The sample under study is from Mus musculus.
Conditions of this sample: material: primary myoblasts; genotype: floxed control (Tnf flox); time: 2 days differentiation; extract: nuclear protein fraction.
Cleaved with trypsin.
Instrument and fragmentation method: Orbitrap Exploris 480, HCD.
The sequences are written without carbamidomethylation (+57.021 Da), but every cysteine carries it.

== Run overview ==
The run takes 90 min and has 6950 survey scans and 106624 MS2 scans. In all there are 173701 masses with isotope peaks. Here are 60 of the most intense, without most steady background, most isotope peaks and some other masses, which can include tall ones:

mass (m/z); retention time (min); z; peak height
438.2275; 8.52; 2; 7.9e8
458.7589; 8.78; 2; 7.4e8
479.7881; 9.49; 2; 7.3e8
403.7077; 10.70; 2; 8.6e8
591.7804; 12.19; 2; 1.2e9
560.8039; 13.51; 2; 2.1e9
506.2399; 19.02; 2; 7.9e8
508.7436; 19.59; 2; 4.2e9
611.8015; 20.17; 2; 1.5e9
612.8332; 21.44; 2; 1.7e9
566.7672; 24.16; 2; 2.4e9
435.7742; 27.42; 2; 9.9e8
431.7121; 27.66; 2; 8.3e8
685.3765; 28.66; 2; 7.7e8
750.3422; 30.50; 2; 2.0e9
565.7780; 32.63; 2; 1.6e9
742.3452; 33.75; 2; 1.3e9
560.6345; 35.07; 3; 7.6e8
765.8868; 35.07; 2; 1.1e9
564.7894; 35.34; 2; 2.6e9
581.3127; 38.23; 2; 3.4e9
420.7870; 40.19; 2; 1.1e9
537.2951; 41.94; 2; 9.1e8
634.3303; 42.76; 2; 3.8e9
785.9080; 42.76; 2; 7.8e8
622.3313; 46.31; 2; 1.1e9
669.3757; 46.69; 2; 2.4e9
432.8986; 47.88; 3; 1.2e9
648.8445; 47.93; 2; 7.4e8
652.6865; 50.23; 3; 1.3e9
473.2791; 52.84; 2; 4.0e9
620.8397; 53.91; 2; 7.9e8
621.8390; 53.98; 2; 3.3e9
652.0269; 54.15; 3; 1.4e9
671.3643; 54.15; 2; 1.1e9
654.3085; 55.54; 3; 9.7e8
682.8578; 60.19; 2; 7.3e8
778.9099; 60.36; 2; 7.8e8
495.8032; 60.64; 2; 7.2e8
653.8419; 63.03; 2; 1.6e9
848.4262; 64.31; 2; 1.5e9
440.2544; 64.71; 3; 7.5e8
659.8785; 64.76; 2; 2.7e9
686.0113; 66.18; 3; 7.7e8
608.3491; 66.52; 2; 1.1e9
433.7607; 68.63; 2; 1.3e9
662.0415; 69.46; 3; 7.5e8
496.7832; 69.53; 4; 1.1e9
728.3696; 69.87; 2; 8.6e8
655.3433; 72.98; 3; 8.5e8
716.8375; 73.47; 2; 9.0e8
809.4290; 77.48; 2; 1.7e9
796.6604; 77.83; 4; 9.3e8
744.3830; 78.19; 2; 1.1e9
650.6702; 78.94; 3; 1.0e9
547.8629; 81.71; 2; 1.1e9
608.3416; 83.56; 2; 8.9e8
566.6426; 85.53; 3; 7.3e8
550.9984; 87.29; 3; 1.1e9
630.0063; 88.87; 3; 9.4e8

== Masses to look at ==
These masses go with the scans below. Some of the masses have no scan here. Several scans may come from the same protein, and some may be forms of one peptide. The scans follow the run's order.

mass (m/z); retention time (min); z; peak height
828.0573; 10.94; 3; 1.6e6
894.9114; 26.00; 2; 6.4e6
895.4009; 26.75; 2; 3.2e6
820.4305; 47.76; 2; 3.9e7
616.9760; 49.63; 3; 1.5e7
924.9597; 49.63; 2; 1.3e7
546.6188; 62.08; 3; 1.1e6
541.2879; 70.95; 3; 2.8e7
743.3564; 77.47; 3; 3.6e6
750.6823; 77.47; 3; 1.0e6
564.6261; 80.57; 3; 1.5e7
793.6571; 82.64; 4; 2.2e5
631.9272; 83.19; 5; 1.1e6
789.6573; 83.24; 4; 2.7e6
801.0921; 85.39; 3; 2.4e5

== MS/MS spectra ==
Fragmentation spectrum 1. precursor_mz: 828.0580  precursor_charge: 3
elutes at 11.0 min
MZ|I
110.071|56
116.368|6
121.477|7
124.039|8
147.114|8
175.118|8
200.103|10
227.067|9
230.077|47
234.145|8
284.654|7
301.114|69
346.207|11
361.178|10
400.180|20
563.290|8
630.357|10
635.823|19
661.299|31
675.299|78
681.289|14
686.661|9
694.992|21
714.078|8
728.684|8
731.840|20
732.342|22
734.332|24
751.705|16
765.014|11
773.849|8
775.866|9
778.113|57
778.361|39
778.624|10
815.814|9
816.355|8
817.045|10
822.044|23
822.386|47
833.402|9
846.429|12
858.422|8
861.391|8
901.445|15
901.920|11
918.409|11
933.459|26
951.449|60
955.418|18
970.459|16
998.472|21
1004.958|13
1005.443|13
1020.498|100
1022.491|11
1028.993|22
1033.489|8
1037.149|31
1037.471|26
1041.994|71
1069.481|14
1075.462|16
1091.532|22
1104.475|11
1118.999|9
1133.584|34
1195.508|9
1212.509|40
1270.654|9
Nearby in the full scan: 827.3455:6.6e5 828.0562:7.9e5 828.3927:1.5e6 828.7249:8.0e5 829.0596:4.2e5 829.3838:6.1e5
Candidates, best first:
1) NDAVSGHSQSSAAHISSSEGVQAQK, 99%
Protein: Ribosomal RNA processing protein 1 homolog B (Rrp1b, Q91YK2)
Annotated peaks: Imm-H = 110.071, y1 = 147.114, internal QA = 200.103, b2 = 230.077, b3 = 301.114, y3 = 346.207, b4 = 400.180, y6 = 630.357, y12++ = 635.823, b14++ = 675.299, b7 = 681.289, b15++ = 731.840, b15++ 13C = 732.342, y23+++ = 751.705, precursor-H2O+++ = 822.044, precursor-NH3+++ = 822.386, y8 = 846.429, y18++ = 901.445, b19-NH3++ = 918.409, y9 = 933.459, b20++ = 955.418, y20++ = 998.472, b21++ = 1004.958, y10 = 1020.498, y21-NH3++ = 1033.489, y21++ = 1041.994, y22++ = 1091.532, y11 = 1133.584, b13-NH3 = 1195.508, b13 = 1212.509, y12 = 1270.654

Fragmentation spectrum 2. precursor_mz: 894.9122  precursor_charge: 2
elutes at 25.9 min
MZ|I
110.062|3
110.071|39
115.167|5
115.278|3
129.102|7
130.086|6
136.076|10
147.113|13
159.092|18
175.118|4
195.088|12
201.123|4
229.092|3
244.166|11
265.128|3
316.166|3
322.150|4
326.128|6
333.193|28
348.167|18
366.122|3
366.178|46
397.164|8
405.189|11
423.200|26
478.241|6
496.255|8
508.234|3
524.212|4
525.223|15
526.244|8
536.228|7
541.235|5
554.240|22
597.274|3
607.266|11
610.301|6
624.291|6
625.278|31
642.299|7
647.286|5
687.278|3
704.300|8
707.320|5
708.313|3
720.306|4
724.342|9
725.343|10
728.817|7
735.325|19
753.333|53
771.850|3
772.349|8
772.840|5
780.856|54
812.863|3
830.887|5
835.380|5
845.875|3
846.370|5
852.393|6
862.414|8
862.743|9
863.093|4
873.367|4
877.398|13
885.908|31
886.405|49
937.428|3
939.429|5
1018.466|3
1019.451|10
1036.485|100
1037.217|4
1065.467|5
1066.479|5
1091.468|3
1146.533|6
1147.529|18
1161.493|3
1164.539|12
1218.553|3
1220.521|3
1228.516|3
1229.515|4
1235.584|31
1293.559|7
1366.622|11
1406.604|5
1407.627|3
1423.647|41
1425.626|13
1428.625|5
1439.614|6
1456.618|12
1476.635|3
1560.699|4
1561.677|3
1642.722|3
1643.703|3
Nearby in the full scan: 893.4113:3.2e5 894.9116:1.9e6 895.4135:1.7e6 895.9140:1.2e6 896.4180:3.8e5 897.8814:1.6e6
Candidates, best first:
1) EVHGMAQPSQNNYWK, 99%
Protein: Stromal cell-derived factor 2 (Sdf2, Q9DCT5)
Annotated peaks: Imm-H = 110.071, y1-H2O = 129.102, y1-NH3 = 130.086, Imm-Y = 136.076, y1 = 147.113, Imm-W = 159.092, internal HG = 195.088, a2 = 201.123, internal NN = 229.092, y2-NH3 = 316.166, internal HGM = 326.128, y2 = 333.193, b3-H2O = 348.167, b3 = 366.178, internal HGMA = 397.164, b4-H2O = 405.189, b4 = 423.200, y3 = 496.255, a5 = 526.244, b5-H2O = 536.228, internal PSQNN = 541.235, b5 = 554.240, b6-H2O = 607.266, y4 = 610.301, b6 = 625.278, b12++ = 647.286, internal PSQNNY = 704.300, y5-NH3 = 707.320, b13-NH3++ = 720.306, y5 = 724.342, a7 = 725.343, b13++ = 728.817, b7-H2O = 735.325, b7 = 753.333, y13-H2O++ = 771.850, y13-NH3++ = 772.349, y13++ = 780.856, b14-H2O++ = 812.863, y6-NH3 = 835.380, y6 = 852.393, precursor-H2O++ = 885.908, precursor-NH3++ = 886.405, b9 = 937.428, y7 = 939.429, y8-H2O = 1018.466, y8-NH3 = 1019.451, y8 = 1036.485, b10 = 1065.467, b10 13C = 1066.479, y9-H2O = 1146.533, y9-NH3 = 1147.529, y9 = 1164.539, y10-NH3 = 1218.553, y10 = 1235.584, b12 = 1293.559, y11 = 1366.622, y12-NH3 = 1406.604, y12 = 1423.647, a13 = 1428.625, b13-NH3 = 1439.614, b13 = 1456.618, y13 = 1560.699, b14 = 1642.722

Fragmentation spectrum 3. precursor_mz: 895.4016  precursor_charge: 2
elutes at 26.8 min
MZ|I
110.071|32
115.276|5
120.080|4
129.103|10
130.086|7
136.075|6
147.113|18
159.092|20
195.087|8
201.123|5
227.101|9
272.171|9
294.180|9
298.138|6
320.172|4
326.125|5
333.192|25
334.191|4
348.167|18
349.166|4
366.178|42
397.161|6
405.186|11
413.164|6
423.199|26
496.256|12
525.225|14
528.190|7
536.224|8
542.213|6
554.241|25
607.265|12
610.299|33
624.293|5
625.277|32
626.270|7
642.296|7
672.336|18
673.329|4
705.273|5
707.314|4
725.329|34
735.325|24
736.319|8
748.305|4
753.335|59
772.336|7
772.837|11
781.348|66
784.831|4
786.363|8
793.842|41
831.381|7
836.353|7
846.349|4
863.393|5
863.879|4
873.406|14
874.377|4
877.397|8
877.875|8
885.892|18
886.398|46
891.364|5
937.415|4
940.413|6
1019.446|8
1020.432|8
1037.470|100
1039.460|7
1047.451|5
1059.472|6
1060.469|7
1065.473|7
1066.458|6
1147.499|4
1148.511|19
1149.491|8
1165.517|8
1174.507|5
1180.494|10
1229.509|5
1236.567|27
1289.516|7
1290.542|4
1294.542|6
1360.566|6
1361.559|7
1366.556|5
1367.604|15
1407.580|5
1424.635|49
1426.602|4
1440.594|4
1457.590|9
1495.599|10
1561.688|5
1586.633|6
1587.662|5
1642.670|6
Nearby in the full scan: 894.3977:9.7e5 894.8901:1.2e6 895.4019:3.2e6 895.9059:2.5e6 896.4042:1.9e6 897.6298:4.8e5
Against scan 2, the neutral mass is about 0.98 Da heavier. Recurring here: that scan's b6, b7, b9, b10, y1, y2, y3 and y4. Moved by the same mass: that scan's b12 to 1294.542, y5 to 725.329, y7 to 940.413, y8 to 1037.470, y9 to 1165.517.
Candidates, best first:
1) EVHGMAQPSQN[Deamidated]NYWK, 98%
Protein: Stromal cell-derived factor 2 (Sdf2, Q9DCT5)
Annotated peaks: Imm-H = 110.071, y1-H2O = 129.103, y1-NH3 = 130.086, Imm-Y = 136.075, y1 = 147.113, Imm-W = 159.092, internal HG = 195.087, a2 = 201.123, internal HGM = 326.125, y2 = 333.192, b3-H2O = 348.167, b3 = 366.178, b4-H2O = 405.186, b4 = 423.199, y3 = 496.256, b5-H2O = 536.224, b5 = 554.241, b6-H2O = 607.265, y4 = 610.299, b6 = 625.277, y5 = 725.329, b7-H2O = 735.325, b7 = 753.335, y13-H2O++ = 772.336, y13-NH3++ = 772.837, y13++ = 781.348, y6-NH3 = 836.353, precursor-H2O++ = 886.398, b9 = 937.415, y7 = 940.413, y8-NH3 = 1020.432, y8 = 1037.470, b10 = 1065.473, y9-NH3 = 1148.511, y9 = 1165.517, b11 = 1180.494, y10 = 1236.567, b12 = 1294.542, y11 = 1367.604, y12 = 1424.635, b13-NH3 = 1440.594, y13 = 1561.688

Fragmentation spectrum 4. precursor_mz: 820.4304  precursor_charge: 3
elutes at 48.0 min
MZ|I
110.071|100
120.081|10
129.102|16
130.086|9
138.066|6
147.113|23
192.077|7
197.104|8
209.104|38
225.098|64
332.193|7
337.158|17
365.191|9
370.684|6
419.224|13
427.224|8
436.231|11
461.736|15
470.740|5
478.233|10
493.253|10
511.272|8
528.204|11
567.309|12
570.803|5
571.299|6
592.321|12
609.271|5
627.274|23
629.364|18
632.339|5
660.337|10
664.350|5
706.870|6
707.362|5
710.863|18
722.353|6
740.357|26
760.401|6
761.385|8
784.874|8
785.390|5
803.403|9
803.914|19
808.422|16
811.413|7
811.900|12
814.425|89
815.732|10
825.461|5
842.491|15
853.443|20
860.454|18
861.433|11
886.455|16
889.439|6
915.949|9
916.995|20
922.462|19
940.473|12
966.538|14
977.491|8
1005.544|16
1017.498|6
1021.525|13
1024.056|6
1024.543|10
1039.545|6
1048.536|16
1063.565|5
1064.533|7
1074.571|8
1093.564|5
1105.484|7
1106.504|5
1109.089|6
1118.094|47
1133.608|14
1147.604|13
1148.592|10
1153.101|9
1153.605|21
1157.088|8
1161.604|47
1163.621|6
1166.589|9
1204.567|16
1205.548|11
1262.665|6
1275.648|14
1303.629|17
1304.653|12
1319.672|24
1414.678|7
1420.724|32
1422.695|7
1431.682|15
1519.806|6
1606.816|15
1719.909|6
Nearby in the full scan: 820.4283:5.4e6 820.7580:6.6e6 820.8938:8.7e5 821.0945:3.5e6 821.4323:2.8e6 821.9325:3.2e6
Candidates, best first:
1) HSSTDVLLSVTGEQYGRPISGQK, 90%
Protein: Stromal cell-derived factor 2 (Sdf2, Q9DCT5)
Annotated peaks: Imm-H = 110.071, y1-H2O = 129.102, y1-NH3 = 130.086, y1 = 147.113, a2 = 197.104, b2 = 225.098, y3 = 332.193, b7++ = 370.684, y4 = 419.224, b8++ = 427.224, b9-H2O++ = 461.736, b9++ = 470.740, b10-H2O++ = 511.272, b5 = 528.204, y10++ = 567.309, b11++ = 570.803, b6-H2O = 609.271, b6 = 627.274, y6 = 629.364, y12++ = 660.337, y13++ = 710.863, b7-H2O = 722.353, b7 = 740.357, y14++ = 760.401, y15++ = 803.914, precursor-H2O+++ = 814.425, y8-NH3 = 825.461, y8 = 842.491, b8 = 853.443, y16++ = 860.454, b17++ = 915.949, y17++ = 916.995, b9-H2O = 922.462, b9 = 940.473, y18++ = 966.538, y9 = 1005.544, b10-H2O = 1021.525, y19++ = 1024.056, b10 = 1039.545, b20++ = 1064.533, y20++ = 1074.571, y21-H2O++ = 1109.089, y21++ = 1118.094, y10 = 1133.608, y22-NH3++ = 1153.101, y22-NH3++ 13C = 1153.605, b22++ = 1157.088, y22++ = 1161.604, y11 = 1262.665, y12 = 1319.672, y13 = 1420.724, y14 = 1519.806, y15 = 1606.816, y16 = 1719.909
Likely interfering peptide: GLGHQVATDALVAMEK/2 at m/z 820.43, with b4 = 365.191, y4 = 478.233, b5 = 493.253, b6 = 592.321, y10 = 1048.536, y11 = 1147.604

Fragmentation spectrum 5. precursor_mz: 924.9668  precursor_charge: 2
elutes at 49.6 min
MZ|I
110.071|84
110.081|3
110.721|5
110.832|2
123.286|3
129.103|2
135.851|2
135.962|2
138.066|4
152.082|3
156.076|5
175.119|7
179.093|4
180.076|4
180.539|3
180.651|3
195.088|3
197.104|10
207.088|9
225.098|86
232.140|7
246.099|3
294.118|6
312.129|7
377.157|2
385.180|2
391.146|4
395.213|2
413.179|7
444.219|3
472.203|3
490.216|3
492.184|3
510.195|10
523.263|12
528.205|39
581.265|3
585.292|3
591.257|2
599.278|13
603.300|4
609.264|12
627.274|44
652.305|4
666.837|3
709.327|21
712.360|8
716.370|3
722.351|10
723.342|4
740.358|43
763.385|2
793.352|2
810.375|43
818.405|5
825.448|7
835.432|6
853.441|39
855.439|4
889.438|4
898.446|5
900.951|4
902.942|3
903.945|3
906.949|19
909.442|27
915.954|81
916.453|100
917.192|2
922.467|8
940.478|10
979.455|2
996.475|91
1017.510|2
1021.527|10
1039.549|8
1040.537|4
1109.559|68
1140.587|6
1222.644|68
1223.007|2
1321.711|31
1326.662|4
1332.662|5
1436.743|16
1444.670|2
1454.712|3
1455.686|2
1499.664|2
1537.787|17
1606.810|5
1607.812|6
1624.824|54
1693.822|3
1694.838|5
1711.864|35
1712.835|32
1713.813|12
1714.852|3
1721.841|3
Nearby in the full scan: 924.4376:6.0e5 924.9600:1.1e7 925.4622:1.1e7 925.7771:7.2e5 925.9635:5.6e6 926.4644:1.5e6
Compared with scan 4, this peptide measures about 610.35 Da lighter. Recurring here: scan 4's b2, b5, b6, b7, b8, b9 and b10. Shifted by that mass: scan 4's y8 to 232.140 (y2 here), y10 to 523.263 (y4 here), y11 to 652.305 (y5 here), y12 to 709.327 (y6 here), y13 to 810.375 (y7 here).
Candidates, best first:
1) HSSTDVLLSVTGEQYGR, 90%
Protein: Stromal cell-derived factor 2 (Sdf2, Q9DCT5)
Annotated peaks: Imm-H = 110.071, y1 = 175.119, a2 = 197.104, b2-H2O = 207.088, b2 = 225.098, y2 = 232.140, b3-H2O = 294.118, b3 = 312.129, a4 = 385.180, internal SSTD = 391.146, b4 = 413.179, b5-H2O = 510.195, y4 = 523.263, b5 = 528.205, a6 = 599.278, b6-H2O = 609.264, b6 = 627.274, y5 = 652.305, y6 = 709.327, a7 = 712.360, b7-H2O = 722.351, b7 = 740.358, y7-NH3 = 793.352, y7 = 810.375, a8 = 825.448, b8-H2O = 835.432, b8 = 853.441, y8 = 909.442, precursor-H2O++ = 915.954, precursor-NH3++ = 916.453, b9-H2O = 922.467, b9 = 940.478, y9-NH3 = 979.455, y9 = 996.475, b10-H2O = 1021.527, b10 = 1039.549, y10 = 1109.559, b11 = 1140.587, y11 = 1222.644, y12 = 1321.711, b13 = 1326.662, y13 = 1436.743, b14 = 1454.712, y14 = 1537.787, y15-H2O = 1606.810, y15-H2O 13C = 1607.812, y15 = 1624.824, y16-NH3 = 1694.838, y16 = 1711.864

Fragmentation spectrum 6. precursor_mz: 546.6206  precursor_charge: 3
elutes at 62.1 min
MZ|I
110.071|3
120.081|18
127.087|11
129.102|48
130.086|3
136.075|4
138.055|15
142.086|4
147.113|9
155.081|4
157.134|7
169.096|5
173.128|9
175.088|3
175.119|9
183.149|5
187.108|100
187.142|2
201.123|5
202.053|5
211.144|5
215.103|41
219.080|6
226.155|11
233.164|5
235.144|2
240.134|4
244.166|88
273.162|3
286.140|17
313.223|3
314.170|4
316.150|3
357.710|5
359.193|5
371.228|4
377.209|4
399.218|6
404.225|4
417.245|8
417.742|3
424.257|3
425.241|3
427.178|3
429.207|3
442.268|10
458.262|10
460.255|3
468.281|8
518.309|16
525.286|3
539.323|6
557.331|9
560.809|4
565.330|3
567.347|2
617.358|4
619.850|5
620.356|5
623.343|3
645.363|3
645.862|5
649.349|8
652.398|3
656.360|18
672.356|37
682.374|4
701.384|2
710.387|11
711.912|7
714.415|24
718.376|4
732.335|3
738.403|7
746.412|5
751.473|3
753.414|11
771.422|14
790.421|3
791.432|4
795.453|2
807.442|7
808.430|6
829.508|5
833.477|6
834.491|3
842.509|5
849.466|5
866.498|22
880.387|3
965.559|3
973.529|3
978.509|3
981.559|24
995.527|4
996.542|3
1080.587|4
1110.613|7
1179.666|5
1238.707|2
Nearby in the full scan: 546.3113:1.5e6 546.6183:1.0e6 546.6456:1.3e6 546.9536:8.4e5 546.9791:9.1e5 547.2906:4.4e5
Candidates, best first:
1) AM[Oxidation]EGIFMKPSELLR, 90%
Protein: Stromal cell-derived factor 2 (Sdf2, Q9DCT5)
Annotated peaks: Imm-F = 120.081, b2-CH4SO = 155.081, y1 = 175.119, b2 = 219.080, y6++ = 357.710, precursor-CH4SO+++ = 525.286, y9++ = 560.809, y5 = 617.358, y11++ = 645.862, y12-H2O++ = 701.384, y12++ = 710.387, y6 = 714.415, b7-CH4SO = 732.335, y7 = 842.509
Likely interfering peptide: DVAIKEPLVDVVDPK/3 at m/z 546.31, with y1 = 147.113, b2 = 215.103, y2 = 244.166, b3 = 286.140, y3 = 359.193, y4 = 458.262, y5 = 557.331, b6 = 656.360, y6 = 672.356, b7 = 753.414, y7 = 771.422, b8 = 866.498, y9 = 981.559, b10 = 1080.587, b11 = 1179.666, y11 = 1238.707

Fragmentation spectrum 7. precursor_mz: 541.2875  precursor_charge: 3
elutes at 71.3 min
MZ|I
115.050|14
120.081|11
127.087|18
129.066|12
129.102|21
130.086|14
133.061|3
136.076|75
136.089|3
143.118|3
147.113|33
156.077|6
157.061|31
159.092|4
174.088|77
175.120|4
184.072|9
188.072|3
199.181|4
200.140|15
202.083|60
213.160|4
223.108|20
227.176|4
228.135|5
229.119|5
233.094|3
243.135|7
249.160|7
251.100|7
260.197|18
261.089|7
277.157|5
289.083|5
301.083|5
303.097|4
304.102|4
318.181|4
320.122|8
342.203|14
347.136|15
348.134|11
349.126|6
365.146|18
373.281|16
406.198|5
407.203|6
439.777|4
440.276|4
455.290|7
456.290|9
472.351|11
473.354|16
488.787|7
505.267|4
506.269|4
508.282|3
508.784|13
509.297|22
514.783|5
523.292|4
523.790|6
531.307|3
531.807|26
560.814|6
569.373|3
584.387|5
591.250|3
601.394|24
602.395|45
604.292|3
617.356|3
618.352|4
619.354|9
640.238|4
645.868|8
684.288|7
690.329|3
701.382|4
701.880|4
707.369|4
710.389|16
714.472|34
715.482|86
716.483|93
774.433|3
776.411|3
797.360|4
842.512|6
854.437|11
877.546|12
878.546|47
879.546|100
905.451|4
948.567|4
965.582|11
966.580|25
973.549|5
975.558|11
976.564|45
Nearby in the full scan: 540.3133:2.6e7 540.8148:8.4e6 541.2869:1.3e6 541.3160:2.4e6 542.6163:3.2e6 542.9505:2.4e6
Relative to scan 6, the neutral mass is about 16.00 Da lighter. Recurring here: that scan's y1, y7, y9++, y11++ and y12++.
Candidates, best first:
1) AMEGIFMKPSELLR, 90%
Protein: Stromal cell-derived factor 2 (Sdf2, Q9DCT5)
Annotated peaks: Imm-F = 120.081, y1 = 175.120, y9++ = 560.814, y11++ = 645.868, y12-H2O++ = 701.382, y12-NH3++ = 701.880, y12++ = 710.389, y7 = 842.512, y8 = 973.549
Likely interfering peptide: NSYLEVLLK/2 at m/z 539.81, with y1 = 147.113, b2 = 202.083, y2 = 260.197, b3 = 365.146, y3 = 373.281, y4 = 472.351, y5 = 601.394, y7 = 877.546

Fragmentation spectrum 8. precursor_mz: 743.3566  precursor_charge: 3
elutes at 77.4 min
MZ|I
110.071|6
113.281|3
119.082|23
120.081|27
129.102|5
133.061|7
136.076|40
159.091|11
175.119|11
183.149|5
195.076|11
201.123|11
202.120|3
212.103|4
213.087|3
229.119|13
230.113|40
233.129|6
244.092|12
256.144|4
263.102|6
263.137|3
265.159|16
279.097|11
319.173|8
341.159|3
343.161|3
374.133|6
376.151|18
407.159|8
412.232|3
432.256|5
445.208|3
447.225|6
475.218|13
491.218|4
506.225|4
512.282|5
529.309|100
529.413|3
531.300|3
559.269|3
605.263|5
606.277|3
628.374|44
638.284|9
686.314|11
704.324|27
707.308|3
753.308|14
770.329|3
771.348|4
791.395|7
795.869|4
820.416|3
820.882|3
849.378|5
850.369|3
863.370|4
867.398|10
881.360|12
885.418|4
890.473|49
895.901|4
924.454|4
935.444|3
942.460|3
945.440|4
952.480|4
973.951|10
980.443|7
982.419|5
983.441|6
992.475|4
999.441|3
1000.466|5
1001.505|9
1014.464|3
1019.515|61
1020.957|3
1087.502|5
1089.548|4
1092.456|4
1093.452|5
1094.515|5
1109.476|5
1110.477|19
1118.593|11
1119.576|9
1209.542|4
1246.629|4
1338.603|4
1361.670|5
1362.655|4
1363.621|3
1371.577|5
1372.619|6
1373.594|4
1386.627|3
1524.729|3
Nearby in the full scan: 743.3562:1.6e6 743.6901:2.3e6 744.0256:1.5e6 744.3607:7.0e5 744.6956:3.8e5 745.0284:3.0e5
Candidates, best first:
1) TQPYDVYDQVEFDVPIGSR, 99%
Protein: NADH dehydrogenase [ubiquinone] iron-sulfur protein 2, mitochondrial (Ndufs2, Q91WD5)
Annotated peaks: Imm-F = 120.081, Imm-Y = 136.076, y1 = 175.119, internal VE-CO = 201.123, a2 = 202.120, b2-H2O = 212.103, b2-NH3 = 213.087, internal VE = 229.119, b2 = 230.113, internal DQ = 244.092, internal FD = 263.102, internal VY = 263.137, y5++ = 265.159, internal YD = 279.097, y3 = 319.173, internal DQV = 343.161, internal PYD = 376.151, internal YDQ = 407.159, y4 = 432.256, internal PYDV = 475.218, internal VYDQ = 506.225, y5-NH3 = 512.282, y5 = 529.309, b5 = 605.263, y6 = 628.374, internal PYDVY = 638.284, b6-H2O = 686.314, b6 = 704.324, internal PYDVYD = 753.308, b7-H2O = 849.378, b7-NH3 = 850.369, b7 = 867.398, y8 = 890.473, b8 = 982.419, y9-H2O = 1001.505, y9 = 1019.515, b9-H2O = 1092.456, b9-NH3 = 1093.452, b9 = 1110.477, y10 = 1118.593, b10 = 1209.542, y11 = 1246.629, b11 = 1338.603, y12 = 1361.670, y13 = 1524.729

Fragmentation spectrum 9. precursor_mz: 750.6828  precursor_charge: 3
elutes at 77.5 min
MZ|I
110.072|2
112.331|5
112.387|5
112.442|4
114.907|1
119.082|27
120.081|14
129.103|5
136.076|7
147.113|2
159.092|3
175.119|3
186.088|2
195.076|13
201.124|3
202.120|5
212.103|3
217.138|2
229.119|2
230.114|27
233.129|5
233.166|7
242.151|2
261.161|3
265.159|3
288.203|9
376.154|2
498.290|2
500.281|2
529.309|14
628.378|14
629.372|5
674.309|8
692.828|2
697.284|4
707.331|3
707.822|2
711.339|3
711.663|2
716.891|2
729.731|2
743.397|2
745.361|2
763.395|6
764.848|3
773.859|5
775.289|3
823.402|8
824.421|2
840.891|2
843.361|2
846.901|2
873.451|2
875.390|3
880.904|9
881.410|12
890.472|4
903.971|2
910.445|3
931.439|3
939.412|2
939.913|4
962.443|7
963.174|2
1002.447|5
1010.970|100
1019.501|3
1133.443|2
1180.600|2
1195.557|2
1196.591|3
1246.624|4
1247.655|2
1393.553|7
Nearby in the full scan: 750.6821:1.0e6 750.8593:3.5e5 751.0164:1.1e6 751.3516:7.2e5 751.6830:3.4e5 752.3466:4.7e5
Against scan 8, this peptide measures about 21.98 Da heavier. The peaks in common include scan 8's b2, y1, y5, y5++, y6, y8, y9 and y11.
Candidates, best first:
1) TQPYDVYDQVEFDVPIGSR with a sodium ion in place of a proton (+21.982 Da) (unlocalised), 90%
Protein: NADH dehydrogenase [ubiquinone] iron-sulfur protein 2, mitochondrial (Ndufs2, Q91WD5)
Annotated peaks: Imm-F = 120.081, Imm-Y = 136.076, y1 = 175.119, internal VE-CO = 201.124, a2 = 202.120, b2-H2O = 212.103, internal VE = 229.119, b2 = 230.114, y5++ = 265.159, y5 = 529.309, y6 = 628.378, y17+++ = 674.309, y7 = 743.397, y13-H2O++ = 764.848, y13++ = 773.859, internal PYDVYD[Cation:Na] = 775.289, y14++ = 823.402, y8-NH3 = 873.451, y15++ = 880.904, y15++ 13C = 881.410, y8 = 890.472, y16++ = 962.443, y17-NH3++ = 1002.447, y17++ = 1010.970, y9 = 1019.501, y11 = 1246.624

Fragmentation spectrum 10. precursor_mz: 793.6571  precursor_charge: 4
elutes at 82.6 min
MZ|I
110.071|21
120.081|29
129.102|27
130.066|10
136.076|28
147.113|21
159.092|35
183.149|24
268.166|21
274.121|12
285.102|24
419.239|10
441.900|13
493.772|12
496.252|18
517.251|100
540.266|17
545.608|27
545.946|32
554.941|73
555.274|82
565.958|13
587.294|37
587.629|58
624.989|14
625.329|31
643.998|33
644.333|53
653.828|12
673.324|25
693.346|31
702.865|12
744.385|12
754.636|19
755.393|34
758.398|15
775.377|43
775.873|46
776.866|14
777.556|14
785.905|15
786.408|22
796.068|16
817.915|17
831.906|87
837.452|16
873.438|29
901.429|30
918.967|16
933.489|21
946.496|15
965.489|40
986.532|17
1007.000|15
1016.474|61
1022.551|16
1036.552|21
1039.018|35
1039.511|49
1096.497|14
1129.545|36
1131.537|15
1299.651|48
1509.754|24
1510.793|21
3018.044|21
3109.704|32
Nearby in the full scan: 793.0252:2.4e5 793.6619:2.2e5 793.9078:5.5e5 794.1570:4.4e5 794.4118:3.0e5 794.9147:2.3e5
Candidates, best first:
1) M[Oxidation]HAAYIRPGGVHQDLPLGLLDDIYEFSK, 90%
Protein: NADH dehydrogenase [ubiquinone] iron-sulfur protein 2, mitochondrial (Ndufs2, Q91WD5)
Annotated peaks: Imm-H = 110.071, Imm-F = 120.081, y1-H2O = 129.102, Imm-Y = 136.076, y1 = 147.113, internal PLG = 268.166, b2 = 285.102, b14+++ = 517.251, b15+++ = 554.941, b15+++ 13C = 555.274, b16+++ = 587.294, b16+++ 13C = 587.629, b17+++ = 624.989, b18+++ = 643.998, b18+++ 13C = 644.333, b12++ = 653.828, y5 = 673.324, y13++ = 755.393, b14++ = 775.377, b14++ 13C = 775.873, y6 = 786.408, b22+++ = 796.068, b15++ = 831.906, y7 = 901.429, y16++ = 933.489, b18++ = 965.489, y8 = 1016.474, y9 = 1129.545, y11 = 1299.651, y13 = 1509.754

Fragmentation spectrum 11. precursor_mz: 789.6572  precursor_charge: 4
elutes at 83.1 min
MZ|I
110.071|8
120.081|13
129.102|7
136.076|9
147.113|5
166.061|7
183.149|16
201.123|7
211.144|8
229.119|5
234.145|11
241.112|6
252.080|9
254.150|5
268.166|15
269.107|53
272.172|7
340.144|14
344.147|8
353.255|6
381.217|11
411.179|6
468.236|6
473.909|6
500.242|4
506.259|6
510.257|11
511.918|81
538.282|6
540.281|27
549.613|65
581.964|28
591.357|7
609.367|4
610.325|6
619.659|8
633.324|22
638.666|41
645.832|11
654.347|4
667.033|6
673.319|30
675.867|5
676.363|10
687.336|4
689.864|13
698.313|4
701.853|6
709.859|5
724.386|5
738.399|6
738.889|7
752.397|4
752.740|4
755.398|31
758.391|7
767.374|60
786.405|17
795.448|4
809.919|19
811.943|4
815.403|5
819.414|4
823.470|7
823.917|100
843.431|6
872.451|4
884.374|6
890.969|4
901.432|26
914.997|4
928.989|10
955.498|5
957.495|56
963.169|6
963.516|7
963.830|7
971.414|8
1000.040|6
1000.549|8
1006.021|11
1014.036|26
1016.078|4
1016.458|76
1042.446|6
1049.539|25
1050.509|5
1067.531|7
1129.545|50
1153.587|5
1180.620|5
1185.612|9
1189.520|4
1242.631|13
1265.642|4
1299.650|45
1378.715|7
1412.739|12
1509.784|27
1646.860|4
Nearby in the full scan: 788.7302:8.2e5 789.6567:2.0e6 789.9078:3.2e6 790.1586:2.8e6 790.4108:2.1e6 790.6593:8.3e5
Relative to scan 10, this peptide measures about 16.00 Da lighter. Recurring here: scan 10's y5, y6, y7, y8, y9, y11, y13 and y13++. Shifted by that mass, divided by the ion's charge: that scan's b2 to 269.107, b12++ to 645.832, b14++ to 767.374, b14+++ to 511.918, b15++ to 823.917.
Candidates, best first:
1) MHAAYIRPGGVHQDLPLGLLDDIYEFSK, 99%
Protein: NADH dehydrogenase [ubiquinone] iron-sulfur protein 2, mitochondrial (Ndufs2, Q91WD5)
Annotated peaks: Imm-H = 110.071, Imm-F = 120.081, y1-H2O = 129.102, Imm-Y = 136.076, y1 = 147.113, internal LP-CO = 183.149, internal DL-CO = 201.123, internal LP = 211.144, internal DL = 229.119, y2 = 234.145, a2 = 241.112, internal PLG = 268.166, b2 = 269.107, b3 = 340.144, internal LDD = 344.147, y3 = 381.217, b4 = 411.179, y4 = 510.257, b14+++ = 511.918, b15+++ = 549.613, b16+++ = 581.964, b17+++ = 619.659, b18+++ = 638.666, b12++ = 645.832, y5 = 673.319, b19+++ = 676.363, b6 = 687.336, b13++ = 709.859, b21+++ = 752.397, y13++ = 755.398, b14++ = 767.374, y6 = 786.405, y14++ = 811.943, b15-NH3++ = 815.403, b15++ = 823.917, b7 = 843.431, b16++ = 872.451, y7 = 901.432, b17++ = 928.989, b18++ = 957.495, y26+++ = 963.169, b19++ = 1014.036, y8 = 1016.458, y9 = 1129.545, b11 = 1153.587, b22++ = 1185.612, y10 = 1242.631, y11 = 1299.650, y12 = 1412.739, y13 = 1509.784
Likely interfering peptide: KGTAVFWYNLFASGEGDYSTR/3 at m/z 790.38, with y6 = 698.313, y8 = 884.374, y9 = 971.414, y10 = 1042.446, b9 = 1067.531, b10 = 1180.620, y11 = 1189.520

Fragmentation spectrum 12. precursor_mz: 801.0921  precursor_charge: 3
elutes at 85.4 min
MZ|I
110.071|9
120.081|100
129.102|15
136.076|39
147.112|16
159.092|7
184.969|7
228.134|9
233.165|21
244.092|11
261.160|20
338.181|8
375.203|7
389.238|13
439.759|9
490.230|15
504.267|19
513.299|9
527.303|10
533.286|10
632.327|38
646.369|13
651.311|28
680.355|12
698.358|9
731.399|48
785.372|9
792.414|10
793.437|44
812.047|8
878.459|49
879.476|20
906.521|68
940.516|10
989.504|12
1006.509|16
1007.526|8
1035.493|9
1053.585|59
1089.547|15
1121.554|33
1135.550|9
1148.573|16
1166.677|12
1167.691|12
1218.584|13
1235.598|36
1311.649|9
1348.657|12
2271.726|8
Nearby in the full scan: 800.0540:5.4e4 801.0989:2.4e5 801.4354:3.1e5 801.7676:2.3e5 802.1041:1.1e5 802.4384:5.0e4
Candidates, best first:
1) FLPHGQLLFLNDQFVQDLEK, 99%
Protein: Adaptor-related protein 5 complex, sigma 1 subunit (Ap5s1, A2ANC6)
Annotated peaks: Imm-H = 110.071, Imm-F = 120.081, y1-H2O = 129.102, y1 = 147.112, internal LN = 228.134, a2 = 233.165, internal DQ = 244.092, b2 = 261.160, internal FLN = 375.203, y3 = 389.238, internal FLND = 490.230, y4 = 504.267, b9++ = 527.303, internal PHGQL = 533.286, y5 = 632.327, internal PHGQLL = 646.369, b6 = 680.355, y6 = 731.399, b7 = 793.437, y7 = 878.459, b8 = 906.521, y8-NH3 = 989.504, y8 = 1006.509, b9 = 1053.585, y9 = 1121.554, b10 = 1166.677, y10-NH3 = 1218.584, y10 = 1235.598, y11 = 1348.657

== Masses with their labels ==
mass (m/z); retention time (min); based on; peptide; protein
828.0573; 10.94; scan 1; NDAVSGHSQSSAAHISSSEGVQAQK; Rrp1b
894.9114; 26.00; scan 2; EVHGMAQPSQNNYWK; Sdf2
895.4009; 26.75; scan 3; EVHGMAQPSQN[Deamidated]NYWK; Sdf2
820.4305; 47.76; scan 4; HSSTDVLLSVTGEQYGRPISGQK; Sdf2
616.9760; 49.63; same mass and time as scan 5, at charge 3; HSSTDVLLSVTGEQYGR; Sdf2
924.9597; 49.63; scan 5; HSSTDVLLSVTGEQYGR; Sdf2
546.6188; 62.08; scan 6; AM[Oxidation]EGIFMKPSELLR; Sdf2
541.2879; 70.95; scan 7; AMEGIFMKPSELLR; Sdf2
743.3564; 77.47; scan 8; TQPYDVYDQVEFDVPIGSR; Ndufs2
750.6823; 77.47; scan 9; TQPYDVYDQVEFDVPIGSR and a sodium ion in place of a proton (+21.982 Da), position not fixed by the fragments; Ndufs2
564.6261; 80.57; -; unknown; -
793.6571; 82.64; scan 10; M[Oxidation]HAAYIRPGGVHQDLPLGLLDDIYEFSK; Ndufs2
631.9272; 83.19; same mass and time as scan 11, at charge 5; MHAAYIRPGGVHQDLPLGLLDDIYEFSK; Ndufs2
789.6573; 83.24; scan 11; MHAAYIRPGGVHQDLPLGLLDDIYEFSK; Ndufs2
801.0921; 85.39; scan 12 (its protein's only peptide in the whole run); FLPHGQLLFLNDQFVQDLEK; Ap5s1 (rests on one peptide)

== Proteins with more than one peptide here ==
- Scans 2, 3, 4, 5, 6 and 7: 4 peptides of Stromal cell-derived factor 2 (Sdf2, Q9DCT5). These scans cover residues 152-203 of its 211 residues.
- Scans 8, 9, 10 and 11: 2 peptides of NADH dehydrogenase [ubiquinone] iron-sulfur protein 2, mitochondrial (Ndufs2, Q91WD5). These scans cover residues 222-249 and 305-323 of its 463 residues.